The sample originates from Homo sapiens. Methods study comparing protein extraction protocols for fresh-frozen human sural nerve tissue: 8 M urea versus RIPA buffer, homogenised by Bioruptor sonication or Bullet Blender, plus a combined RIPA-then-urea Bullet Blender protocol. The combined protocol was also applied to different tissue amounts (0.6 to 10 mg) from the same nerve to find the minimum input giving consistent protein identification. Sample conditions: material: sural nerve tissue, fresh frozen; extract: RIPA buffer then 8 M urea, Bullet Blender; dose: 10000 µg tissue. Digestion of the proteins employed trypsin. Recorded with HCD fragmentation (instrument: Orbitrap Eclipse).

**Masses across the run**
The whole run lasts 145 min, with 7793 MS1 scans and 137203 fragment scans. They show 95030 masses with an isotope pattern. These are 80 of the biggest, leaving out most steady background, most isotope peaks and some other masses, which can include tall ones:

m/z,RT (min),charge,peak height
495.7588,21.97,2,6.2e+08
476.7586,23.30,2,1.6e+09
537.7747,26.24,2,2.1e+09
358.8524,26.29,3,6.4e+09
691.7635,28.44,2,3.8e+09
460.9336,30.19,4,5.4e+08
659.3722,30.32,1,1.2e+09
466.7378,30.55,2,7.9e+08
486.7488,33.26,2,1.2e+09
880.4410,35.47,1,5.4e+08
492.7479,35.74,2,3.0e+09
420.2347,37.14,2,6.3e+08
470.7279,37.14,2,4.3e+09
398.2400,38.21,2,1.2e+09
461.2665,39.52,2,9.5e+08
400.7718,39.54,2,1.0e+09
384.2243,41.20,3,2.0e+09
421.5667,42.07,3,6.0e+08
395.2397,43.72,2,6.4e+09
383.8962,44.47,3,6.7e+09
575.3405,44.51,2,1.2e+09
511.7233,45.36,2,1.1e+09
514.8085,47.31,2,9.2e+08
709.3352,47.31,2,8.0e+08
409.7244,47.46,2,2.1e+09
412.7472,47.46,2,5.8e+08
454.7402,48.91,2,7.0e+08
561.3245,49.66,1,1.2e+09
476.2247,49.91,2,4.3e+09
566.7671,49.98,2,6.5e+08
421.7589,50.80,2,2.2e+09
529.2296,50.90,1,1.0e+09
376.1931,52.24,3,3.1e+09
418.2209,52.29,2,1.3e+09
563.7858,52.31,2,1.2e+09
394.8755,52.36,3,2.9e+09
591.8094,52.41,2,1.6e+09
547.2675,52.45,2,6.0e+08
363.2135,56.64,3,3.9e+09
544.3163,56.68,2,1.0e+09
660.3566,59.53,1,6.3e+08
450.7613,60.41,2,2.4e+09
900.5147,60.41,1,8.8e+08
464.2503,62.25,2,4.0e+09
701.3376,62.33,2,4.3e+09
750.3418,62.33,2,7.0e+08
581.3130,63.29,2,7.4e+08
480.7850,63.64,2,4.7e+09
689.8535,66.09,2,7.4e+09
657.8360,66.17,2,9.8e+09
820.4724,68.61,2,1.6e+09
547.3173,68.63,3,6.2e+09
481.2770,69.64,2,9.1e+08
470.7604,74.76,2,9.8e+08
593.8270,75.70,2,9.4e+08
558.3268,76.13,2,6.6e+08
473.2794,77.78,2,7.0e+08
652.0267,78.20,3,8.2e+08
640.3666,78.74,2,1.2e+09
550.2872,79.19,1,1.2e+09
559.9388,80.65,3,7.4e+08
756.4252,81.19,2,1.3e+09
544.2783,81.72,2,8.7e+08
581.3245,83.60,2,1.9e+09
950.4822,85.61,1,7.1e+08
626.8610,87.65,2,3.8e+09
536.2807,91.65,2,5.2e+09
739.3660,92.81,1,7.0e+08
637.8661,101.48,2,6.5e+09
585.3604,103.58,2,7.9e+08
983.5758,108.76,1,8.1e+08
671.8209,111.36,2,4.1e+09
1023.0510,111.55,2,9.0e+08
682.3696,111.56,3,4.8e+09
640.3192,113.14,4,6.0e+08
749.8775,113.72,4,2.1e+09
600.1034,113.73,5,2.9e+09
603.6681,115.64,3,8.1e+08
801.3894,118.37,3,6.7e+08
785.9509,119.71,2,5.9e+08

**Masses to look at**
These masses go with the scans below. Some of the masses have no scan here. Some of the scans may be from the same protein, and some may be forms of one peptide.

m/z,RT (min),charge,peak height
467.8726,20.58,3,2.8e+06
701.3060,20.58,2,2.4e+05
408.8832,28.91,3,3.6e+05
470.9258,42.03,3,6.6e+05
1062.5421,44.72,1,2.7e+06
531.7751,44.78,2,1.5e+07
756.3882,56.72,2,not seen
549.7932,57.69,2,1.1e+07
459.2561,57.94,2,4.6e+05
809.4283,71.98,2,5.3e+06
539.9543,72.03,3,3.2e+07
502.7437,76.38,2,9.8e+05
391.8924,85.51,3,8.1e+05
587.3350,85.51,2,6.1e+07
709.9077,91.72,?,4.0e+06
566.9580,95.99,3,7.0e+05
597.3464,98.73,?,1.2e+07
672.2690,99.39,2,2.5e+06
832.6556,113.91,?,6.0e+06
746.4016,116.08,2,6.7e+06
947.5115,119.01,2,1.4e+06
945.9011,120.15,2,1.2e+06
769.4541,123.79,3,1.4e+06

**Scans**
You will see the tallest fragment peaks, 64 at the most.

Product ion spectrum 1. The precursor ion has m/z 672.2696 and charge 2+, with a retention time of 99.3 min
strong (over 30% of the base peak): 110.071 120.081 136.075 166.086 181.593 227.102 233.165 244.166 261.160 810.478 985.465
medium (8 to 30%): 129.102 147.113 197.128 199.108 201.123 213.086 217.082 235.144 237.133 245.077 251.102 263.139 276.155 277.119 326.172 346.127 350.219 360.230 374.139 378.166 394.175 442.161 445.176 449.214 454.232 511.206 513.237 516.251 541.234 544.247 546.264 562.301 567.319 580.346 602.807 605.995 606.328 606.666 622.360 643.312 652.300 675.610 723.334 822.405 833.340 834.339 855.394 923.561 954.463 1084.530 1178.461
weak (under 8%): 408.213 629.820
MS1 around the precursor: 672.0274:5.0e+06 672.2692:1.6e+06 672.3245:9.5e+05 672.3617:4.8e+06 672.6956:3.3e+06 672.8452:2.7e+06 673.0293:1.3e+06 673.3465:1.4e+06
Marked peaks:
166.086 y1
511.206 y4
263.139 b2
378.166 b3
541.234 b4
833.340 b6
1178.461 b9
277.119 y2-H2O
235.144 a2
513.237 a4
346.127 internal ETD
442.161 internal YDY
120.081 F immonium
136.075 Y immonium
834.339 b6 M+1
Putative IDs:
1) VYDYYETDEF (confidence 0.98)

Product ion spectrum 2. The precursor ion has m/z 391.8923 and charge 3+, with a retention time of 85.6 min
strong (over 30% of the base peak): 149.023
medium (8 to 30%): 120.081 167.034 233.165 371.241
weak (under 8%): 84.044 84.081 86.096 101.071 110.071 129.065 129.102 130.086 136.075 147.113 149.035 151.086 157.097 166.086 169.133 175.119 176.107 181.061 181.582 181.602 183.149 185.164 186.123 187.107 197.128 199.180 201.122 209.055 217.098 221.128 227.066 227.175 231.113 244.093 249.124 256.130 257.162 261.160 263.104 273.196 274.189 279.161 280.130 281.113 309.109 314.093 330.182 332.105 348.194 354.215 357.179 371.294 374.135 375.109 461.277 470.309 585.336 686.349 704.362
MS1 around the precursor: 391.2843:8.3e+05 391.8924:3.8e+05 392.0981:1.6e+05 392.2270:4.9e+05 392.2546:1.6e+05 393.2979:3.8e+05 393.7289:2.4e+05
Marked peaks:
175.119 y1
274.189 y2
371.241 y3
186.123 y3^2
470.309 y4
585.336 y5
249.124 b2
348.194 b3
461.277 b4
704.362 b6
257.162 y2-NH3
354.215 y3-NH3
231.113 b2-H2O
330.182 b3-H2O
686.349 b6-H2O
221.128 a2
357.179 internal LQD
84.044 Q-NH3 immonium
86.096 L/I immonium
101.071 Q immonium
120.081 F immonium
Putative IDs:
1) FTVLQDVPVR (confidence 0.99)

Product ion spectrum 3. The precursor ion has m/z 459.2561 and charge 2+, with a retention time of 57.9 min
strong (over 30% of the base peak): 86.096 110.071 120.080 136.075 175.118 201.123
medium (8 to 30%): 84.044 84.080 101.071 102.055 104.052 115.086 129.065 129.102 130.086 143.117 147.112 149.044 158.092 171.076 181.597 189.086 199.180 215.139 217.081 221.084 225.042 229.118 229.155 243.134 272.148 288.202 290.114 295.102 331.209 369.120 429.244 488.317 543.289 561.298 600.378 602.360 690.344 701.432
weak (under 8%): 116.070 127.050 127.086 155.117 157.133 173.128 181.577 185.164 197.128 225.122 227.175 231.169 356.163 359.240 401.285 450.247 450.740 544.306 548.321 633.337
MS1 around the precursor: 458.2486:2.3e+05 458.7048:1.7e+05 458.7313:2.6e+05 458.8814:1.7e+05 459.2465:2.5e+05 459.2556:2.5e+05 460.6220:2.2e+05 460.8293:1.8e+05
Marked peaks:
175.118 y1
288.202 y2
401.285 y3
488.317 y4
602.360 y5
701.432 y6
217.081 b2
158.092 y1-NH3
189.086 a2
450.247 precursor-H2O^2
450.740 precursor-NH3^2
86.096 L/I immonium
Putative IDs:
1) TDVNSILR (confidence 0.99)

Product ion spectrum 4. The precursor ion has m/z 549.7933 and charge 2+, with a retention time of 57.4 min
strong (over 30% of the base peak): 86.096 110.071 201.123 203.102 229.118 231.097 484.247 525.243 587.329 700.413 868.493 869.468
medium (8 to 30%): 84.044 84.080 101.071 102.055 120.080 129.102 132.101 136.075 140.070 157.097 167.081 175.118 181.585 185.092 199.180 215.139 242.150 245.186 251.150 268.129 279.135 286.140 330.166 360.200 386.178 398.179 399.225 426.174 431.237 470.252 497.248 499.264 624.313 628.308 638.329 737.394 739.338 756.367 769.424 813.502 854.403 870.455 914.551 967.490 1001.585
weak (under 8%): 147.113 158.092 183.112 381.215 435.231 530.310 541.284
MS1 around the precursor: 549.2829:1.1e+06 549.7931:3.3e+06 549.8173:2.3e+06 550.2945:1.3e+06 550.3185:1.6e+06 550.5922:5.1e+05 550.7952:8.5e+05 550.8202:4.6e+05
Marked peaks:
132.101 y1
245.186 y2
769.424 y7
868.493 y8
499.264 y9^2
231.097 b2
330.166 b3
854.403 b8
967.490 b9
484.247 b9^2
203.102 a2
541.284 precursor-NH3^2
426.174 internal SSNH
84.044 E-H2O immonium
86.096 L/I immonium
102.055 E immonium
110.071 H immonium
Putative IDs:
1) TEVSSNHVLI (confidence 0.95)

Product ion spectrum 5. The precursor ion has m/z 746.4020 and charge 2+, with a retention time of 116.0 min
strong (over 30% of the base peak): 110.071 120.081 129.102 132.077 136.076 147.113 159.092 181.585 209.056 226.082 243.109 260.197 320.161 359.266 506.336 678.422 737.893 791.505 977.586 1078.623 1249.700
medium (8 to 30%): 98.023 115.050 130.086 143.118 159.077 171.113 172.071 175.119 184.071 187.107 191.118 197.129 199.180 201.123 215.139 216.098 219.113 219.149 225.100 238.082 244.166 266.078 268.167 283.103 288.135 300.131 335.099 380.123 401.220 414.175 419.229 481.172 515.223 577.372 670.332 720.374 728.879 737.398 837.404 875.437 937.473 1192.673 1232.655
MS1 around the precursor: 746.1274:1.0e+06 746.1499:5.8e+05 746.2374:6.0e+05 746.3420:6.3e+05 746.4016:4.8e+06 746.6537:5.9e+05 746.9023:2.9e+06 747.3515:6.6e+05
Marked peaks:
147.113 y1
260.197 y2
359.266 y3
506.336 y4
577.372 y5
678.422 y6
791.505 y7
977.586 y8
1078.623 y9
1192.673 y10
1249.700 y11
243.109 b2
300.131 b3
414.175 b4
515.223 b5
129.102 y1-H2O
130.086 y1-NH3
225.100 b2-H2O
226.082 b2-NH3
283.103 b3-NH3
737.398 precursor-H2O^2
737.893 precursor-NH3^2
172.071 internal GN
191.118 internal AF-CO
197.129 internal LT-H2O
215.139 internal LT
216.098 internal NT
219.113 internal AF
288.135 internal TW
320.161 internal TAF
401.220 internal TWL
419.229 internal TAFV
120.081 F immonium
159.092 W immonium
Putative IDs:
1) NQGNTWLTAFVLK (confidence 0.99)

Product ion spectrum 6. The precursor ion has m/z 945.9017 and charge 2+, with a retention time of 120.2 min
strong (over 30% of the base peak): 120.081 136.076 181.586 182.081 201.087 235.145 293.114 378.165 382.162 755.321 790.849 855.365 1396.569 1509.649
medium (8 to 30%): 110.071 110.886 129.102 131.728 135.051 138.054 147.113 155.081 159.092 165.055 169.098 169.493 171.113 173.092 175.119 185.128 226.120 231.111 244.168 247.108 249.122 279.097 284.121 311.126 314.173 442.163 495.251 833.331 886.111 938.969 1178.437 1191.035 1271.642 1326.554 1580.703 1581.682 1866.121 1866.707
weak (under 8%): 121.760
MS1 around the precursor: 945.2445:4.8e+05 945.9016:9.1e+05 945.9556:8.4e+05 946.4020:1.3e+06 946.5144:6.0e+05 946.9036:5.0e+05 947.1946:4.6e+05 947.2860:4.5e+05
Relative to scan 1, the neutral mass is about 547.26 Da heavier. Recurring here: scan 1's b3, b6 and b9.
Marked peaks:
182.081 y1
311.126 y2
382.162 y3
495.251 y4
378.165 b3
833.331 b6
1178.437 b9
1396.569 b11
1509.649 b12
1580.703 b13
293.114 y2-H2O
235.145 a2
173.092 internal AE-CO
185.128 internal AI
201.087 internal AE
279.097 internal YD
314.173 internal IAE
442.163 internal YDY
120.081 F immonium
136.076 Y immonium
Putative IDs:
1) VYDYYETDEFAIAEY (confidence 0.99)

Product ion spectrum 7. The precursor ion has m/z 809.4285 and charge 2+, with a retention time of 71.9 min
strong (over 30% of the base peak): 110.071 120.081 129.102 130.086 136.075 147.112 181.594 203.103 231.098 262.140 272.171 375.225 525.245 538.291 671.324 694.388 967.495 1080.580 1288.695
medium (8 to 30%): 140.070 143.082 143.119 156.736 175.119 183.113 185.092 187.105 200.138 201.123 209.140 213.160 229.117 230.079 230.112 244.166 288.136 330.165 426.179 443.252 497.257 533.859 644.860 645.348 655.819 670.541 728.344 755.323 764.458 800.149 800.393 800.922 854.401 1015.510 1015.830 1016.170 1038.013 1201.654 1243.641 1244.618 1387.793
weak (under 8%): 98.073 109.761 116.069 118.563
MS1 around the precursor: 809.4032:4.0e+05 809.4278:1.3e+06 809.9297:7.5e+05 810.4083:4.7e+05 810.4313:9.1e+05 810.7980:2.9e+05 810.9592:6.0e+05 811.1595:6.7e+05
Compared with scan 4, the neutral mass is about 519.27 Da heavier. Shared peaks include scan 4's b2, b3, b8 and b9. Moved by the same mass: scan 4's y2 to 764.458 (y6 here), y7 to 1288.695 (y11 here).
Marked peaks:
147.112 y1
262.140 y2
375.225 y3
538.291 y4
764.458 y6
1201.654 y10
1288.695 y11
644.860 y11^2
694.388 y12^2
231.098 b2
330.165 b3
755.323 b7
854.401 b8
967.495 b9
1080.580 b10
1243.641 b11
129.102 y1-H2O
130.086 y1-NH3
203.103 a2
800.922 precursor-NH3^2
201.123 internal EV-CO
213.160 internal VL
229.117 internal EV
110.071 H immonium
136.075 Y immonium
Putative IDs:
1) TEVSSNHVLIYLDK (confidence 0.99)

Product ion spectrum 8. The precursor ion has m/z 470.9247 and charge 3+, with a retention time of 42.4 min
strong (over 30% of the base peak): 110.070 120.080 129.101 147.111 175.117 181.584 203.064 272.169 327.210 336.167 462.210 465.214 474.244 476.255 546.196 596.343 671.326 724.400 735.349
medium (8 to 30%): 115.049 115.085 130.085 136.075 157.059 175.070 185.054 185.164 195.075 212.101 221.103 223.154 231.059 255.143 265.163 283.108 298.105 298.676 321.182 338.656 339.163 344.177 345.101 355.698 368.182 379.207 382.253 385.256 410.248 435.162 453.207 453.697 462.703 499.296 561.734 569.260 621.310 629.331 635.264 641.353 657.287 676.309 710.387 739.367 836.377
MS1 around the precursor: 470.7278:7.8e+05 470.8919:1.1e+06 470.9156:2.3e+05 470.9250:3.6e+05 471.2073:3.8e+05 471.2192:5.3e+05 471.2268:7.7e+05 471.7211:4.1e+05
Marked peaks:
175.117 y1
379.207 y3
476.255 y4
344.177 y6^2
724.400 b7
120.080 F immonium
Putative IDs:
1) ATRPIANPNPGFR (confidence 0.90)

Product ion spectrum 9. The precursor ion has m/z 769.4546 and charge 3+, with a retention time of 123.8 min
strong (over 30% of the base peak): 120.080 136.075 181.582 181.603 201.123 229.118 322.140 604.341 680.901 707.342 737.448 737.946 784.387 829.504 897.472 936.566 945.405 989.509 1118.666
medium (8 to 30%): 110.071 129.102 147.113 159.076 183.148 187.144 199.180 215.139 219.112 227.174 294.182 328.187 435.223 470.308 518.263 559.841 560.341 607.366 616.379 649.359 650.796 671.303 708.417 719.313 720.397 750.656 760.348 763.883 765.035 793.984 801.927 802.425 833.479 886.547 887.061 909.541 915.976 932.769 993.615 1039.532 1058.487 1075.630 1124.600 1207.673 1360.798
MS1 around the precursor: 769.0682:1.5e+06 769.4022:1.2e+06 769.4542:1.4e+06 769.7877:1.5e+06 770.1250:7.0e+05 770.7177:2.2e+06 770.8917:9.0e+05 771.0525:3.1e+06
Marked peaks:
470.308 y4
607.366 y5
708.417 y6
1118.666 y10
559.841 y10^2
616.379 y11^2
1360.798 y12
680.901 y12^2
737.448 y13^2
793.984 y14^2
829.504 y15^2
936.566 y17^2
159.076 b2
322.140 b3
435.223 b4
649.359 b6
720.397 b7
833.479 b8
518.263 b5-H2O
110.071 H immonium
136.075 Y immonium
560.341 y10^2 M+1
737.946 y13^2 M+1
Putative IDs:
1) SAYITIALLEIPLTVTHPVVR (confidence 0.99)

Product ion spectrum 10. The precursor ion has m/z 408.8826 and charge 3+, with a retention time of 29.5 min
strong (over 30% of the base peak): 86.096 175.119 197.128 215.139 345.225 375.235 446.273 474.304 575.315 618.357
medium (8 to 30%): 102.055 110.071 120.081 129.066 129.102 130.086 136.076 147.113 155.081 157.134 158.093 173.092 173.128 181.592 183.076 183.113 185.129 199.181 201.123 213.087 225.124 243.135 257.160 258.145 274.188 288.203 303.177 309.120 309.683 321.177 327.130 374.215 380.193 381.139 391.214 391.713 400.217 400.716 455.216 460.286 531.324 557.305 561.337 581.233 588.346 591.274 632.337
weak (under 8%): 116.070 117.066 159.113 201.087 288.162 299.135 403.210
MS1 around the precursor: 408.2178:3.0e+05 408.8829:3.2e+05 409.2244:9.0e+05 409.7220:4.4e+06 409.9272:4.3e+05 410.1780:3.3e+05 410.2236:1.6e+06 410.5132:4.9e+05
Marked peaks:
175.119 y1
274.188 y2
375.235 y3
474.304 y4
561.337 y5
557.305 y10^2
158.093 y1-NH3
257.160 y2-NH3
183.113 a2
403.210 precursor-NH3^3
Putative IDs:
1) (pyro)-QVNPQNSVTVR (confidence 0.99)

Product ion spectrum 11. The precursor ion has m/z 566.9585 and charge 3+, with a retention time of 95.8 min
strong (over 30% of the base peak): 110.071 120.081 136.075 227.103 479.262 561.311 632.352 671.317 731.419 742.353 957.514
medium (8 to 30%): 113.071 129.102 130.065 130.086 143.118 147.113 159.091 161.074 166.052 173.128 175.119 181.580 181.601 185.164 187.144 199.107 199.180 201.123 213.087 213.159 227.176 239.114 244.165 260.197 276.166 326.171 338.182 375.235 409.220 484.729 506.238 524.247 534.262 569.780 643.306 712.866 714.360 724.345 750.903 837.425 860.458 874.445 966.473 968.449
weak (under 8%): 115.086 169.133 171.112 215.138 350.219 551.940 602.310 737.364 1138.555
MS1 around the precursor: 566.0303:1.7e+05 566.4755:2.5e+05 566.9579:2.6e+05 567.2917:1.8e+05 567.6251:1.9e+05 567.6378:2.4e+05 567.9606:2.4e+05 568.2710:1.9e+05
Marked peaks:
175.119 y1
276.166 y2
375.235 y3
561.311 y4
632.352 y5
731.419 y6
860.458 y7
957.514 y8
479.262 y8^2
239.114 b2
338.182 b3
409.220 b4
524.247 b5
671.317 b6
742.353 b7
968.449 b9
484.729 b9^2
534.262 b10^2
1138.555 b11
569.780 b11^2
506.238 b5-H2O
724.345 b7-H2O
714.360 a7
143.118 internal VA-CO
171.112 internal VA
173.128 internal VT-CO
199.107 internal PE-CO
201.123 internal VT
227.103 internal PE
326.171 internal PEV
110.071 H immonium
120.081 F immonium
159.091 W immonium
Putative IDs:
1) THVADFAPEVAWVTR (confidence 0.99)

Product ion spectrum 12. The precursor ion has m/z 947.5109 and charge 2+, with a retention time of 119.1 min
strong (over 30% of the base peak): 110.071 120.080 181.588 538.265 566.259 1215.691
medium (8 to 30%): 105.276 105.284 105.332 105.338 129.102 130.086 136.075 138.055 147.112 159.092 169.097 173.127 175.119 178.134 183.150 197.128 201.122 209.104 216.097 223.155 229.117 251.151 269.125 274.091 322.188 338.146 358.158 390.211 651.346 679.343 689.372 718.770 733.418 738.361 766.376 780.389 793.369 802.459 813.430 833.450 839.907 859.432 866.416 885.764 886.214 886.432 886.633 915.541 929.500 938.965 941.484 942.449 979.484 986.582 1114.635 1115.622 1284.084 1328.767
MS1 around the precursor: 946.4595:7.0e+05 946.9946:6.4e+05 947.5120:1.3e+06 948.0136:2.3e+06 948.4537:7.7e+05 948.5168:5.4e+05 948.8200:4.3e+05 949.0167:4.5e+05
Marked peaks:
175.119 y1
390.211 y3
689.372 y5
802.459 y6
915.541 y7
986.582 y8
1114.635 y9
1215.691 y10
1328.767 y11
733.418 y12^2
833.450 y14^2
229.117 b2
358.158 b3
566.259 b5
679.343 b6
780.389 b7
979.484 b9
201.122 a2
538.265 a5
651.346 a6
209.104 internal AH
216.097 internal SQ
223.155 internal HI-CO
251.151 internal HI
322.188 internal AHI
338.146 internal EAH
110.071 H immonium
159.092 W immonium
Putative IDs:
1) IDEAHITQALIWLSQR (confidence 0.99)

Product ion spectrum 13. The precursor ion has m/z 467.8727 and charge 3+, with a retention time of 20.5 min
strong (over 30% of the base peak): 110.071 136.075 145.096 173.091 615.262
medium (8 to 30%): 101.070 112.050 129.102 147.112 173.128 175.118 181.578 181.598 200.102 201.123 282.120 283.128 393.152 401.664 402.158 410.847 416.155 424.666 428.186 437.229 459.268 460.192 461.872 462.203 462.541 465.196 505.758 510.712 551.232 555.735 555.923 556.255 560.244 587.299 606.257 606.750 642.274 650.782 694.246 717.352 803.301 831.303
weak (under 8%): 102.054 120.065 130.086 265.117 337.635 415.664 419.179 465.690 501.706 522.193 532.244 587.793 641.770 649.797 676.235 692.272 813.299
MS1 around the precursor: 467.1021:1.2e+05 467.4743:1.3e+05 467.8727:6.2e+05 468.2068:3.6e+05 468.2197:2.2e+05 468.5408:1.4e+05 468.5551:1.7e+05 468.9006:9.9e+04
Marked peaks:
120.065 y1
283.128 y2
551.232 y10^2
615.262 y11^2
650.782 y12^2
173.091 b2
510.712 b10^2
560.244 b11^2
641.770 b12^2
102.054 y1-H2O
265.117 y2-H2O
606.257 y11-H2O^2
606.750 y11-NH3^2
642.274 y12-NH3^2
501.706 b10-H2O^2
145.096 a2
461.872 precursor-H2O^3
462.203 precursor-NH3^3
200.102 internal AQ
282.120 internal HGS
419.179 internal HGSH
101.070 Q immonium
110.071 H immonium
136.075 Y immonium
462.541 precursor-NH3^3 M+1
Putative IDs:
1) TAQEGDHGSHVYT (confidence 0.99)

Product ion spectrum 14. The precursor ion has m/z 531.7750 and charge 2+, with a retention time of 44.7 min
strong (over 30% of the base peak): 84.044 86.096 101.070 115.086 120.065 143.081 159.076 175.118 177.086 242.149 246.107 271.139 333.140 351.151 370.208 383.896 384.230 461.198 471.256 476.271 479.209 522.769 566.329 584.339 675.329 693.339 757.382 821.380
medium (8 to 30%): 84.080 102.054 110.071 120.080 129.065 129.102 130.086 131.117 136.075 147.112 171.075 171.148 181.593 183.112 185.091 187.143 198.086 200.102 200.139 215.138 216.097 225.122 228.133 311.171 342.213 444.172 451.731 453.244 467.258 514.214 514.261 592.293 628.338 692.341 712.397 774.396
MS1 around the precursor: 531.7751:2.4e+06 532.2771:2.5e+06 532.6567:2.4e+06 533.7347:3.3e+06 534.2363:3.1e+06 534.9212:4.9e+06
Marked peaks:
120.065 y1
177.086 y2
351.151 y4
479.209 y5
592.293 y6
693.339 y7
143.081 b2
271.139 b3
370.208 b4
471.256 b5
584.339 b6
712.397 b7
102.054 y1-H2O
159.076 y2-H2O
246.107 y3-H2O
333.140 y4-H2O
461.198 y5-H2O
675.329 y7-H2O
774.396 y8-H2O
453.244 b5-H2O
566.329 b6-H2O
115.086 a2
342.213 a4
522.769 precursor-H2O^2
187.143 internal TI-CO
198.086 internal QS-H2O
200.102 internal AQ
200.139 internal QV-CO
215.138 internal TI
216.097 internal QS
228.133 internal QV
242.149 internal IQ
84.044 Q-NH3 immonium
86.096 L/I immonium
101.070 Q immonium
Putative IDs:
1) AAQVTIQSSGT (confidence 0.99)

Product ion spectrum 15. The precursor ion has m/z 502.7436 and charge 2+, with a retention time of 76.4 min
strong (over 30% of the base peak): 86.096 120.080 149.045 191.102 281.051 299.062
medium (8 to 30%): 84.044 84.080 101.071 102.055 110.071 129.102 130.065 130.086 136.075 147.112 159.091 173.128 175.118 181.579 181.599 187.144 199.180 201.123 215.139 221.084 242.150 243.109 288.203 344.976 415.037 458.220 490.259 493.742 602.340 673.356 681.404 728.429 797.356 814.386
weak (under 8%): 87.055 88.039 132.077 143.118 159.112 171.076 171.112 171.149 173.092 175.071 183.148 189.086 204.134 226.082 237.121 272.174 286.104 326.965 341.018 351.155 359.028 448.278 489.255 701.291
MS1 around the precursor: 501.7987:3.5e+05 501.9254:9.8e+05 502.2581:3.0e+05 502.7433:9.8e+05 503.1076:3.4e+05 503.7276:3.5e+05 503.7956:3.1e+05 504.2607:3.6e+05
Compared with scan 5, the neutral mass is about 487.32 Da lighter. Shared peaks include that scan's b2. Moved by the same mass: scan 5's y6 to 191.102 (y2 here), y8 to 490.259 (y4 here).
Marked peaks:
191.102 y2
490.259 y4
243.109 b2
701.291 b6
814.386 b7
173.092 y2-H2O
226.082 b2-NH3
797.356 b7-NH3
87.055 a1
493.742 precursor-H2O^2
84.044 Q-NH3 immonium
86.096 L/I immonium
101.071 Q immonium
159.091 W immonium
Putative IDs:
1) NQGNTWLTA (confidence 0.95)

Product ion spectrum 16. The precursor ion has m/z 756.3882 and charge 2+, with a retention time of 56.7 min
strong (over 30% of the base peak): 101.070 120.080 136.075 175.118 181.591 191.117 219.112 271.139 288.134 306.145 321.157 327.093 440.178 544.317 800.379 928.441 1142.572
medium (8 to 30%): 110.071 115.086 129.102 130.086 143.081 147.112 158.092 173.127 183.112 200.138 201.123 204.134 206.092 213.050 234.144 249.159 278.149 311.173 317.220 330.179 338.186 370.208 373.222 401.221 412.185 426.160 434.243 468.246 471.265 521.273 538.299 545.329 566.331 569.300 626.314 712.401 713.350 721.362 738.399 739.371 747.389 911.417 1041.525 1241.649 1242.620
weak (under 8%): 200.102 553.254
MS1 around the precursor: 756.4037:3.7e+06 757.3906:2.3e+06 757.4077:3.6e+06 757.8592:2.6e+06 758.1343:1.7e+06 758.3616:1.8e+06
Compared with scan 14, the neutral mass is about 449.23 Da heavier. Shared peaks include that scan's b2, b3, b4, b5 and b7. Shifted by that mass: scan 14's y1 to 569.300 (y5 here), y2 to 626.314 (y6 here), y4 to 800.379 (y8 here), y5 to 928.441 (y9 here), y6 to 1041.525 (y10 here).
Marked peaks:
147.112 y1
234.144 y2
468.246 y4
569.300 y5
626.314 y6
713.350 y7
800.379 y8
928.441 y9
1041.525 y10
521.273 y10^2
1142.572 y11
1241.649 y12
143.081 b2
271.139 b3
370.208 b4
471.265 b5
712.401 b7
129.102 y1-H2O
130.086 y1-NH3
911.417 y9-NH3
566.331 b6-H2O
115.086 a2
747.389 precursor-H2O^2
288.134 internal GTF-H2O
306.145 internal GTF
101.070 Q immonium
120.080 F immonium
Putative IDs:
1) AAQVTIQSSGTFSSK (confidence 0.99)

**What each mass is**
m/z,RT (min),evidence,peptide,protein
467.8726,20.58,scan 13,TAQEGDHGSHVYT,A2M
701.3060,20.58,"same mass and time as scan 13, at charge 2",TAQEGDHGSHVYT,A2M
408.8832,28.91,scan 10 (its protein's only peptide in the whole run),(pyro)-QVNPQNSVTVR,ATF7IP (rests on one peptide)
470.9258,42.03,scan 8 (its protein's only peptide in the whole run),ATRPIANPNPGFR,DUSP15 (rests on one peptide)
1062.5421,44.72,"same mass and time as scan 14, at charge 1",AAQVTIQSSGT,A2M
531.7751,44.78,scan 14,AAQVTIQSSGT,A2M
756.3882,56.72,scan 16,AAQVTIQSSGTFSSK,A2M
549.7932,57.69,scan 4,TEVSSNHVLI,A2M
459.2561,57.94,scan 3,TDVNSILR,EPRS1
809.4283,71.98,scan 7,TEVSSNHVLIYLDK,A2M
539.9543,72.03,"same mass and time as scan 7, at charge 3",TEVSSNHVLIYLDK,A2M
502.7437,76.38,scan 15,NQGNTWLTA,A2M (or a close relative)
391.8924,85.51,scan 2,FTVLQDVPVR,A2M
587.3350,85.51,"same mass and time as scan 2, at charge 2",FTVLQDVPVR,A2M
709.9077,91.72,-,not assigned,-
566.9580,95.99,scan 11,THVADFAPEVAWVTR,EPRS1
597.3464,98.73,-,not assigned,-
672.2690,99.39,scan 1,VYDYYETDEF,A2M
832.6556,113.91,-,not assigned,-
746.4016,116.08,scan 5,NQGNTWLTAFVLK,A2M (or a close relative)
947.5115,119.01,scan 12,IDEAHITQALIWLSQR,A2M
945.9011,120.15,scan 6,VYDYYETDEFAIAEY,A2M
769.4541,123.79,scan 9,SAYITIALLEIPLTVTHPVVR,A2M

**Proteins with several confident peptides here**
- Scans 1, 2, 4, 5, 6, 7, 9, 12, 13, 14, 15 and 16: 12 peptides of Alpha-2-macroglobulin (A2M, P01023). These scans cover residues 1035-1047, 1058-1073, 1102-1122, 1134-1146, 1275-1289, 1408-1421, 1431-1440 and 1449-1463 of its 1474 residues. 2 of the peptides could also come from a close relative.
- Scans 3 and 11: 2 peptides of Bifunctional glutamate/proline--tRNA ligase (EPRS1, P07814). These scans cover residues 49-56 and 1092-1106 of its 1512 residues.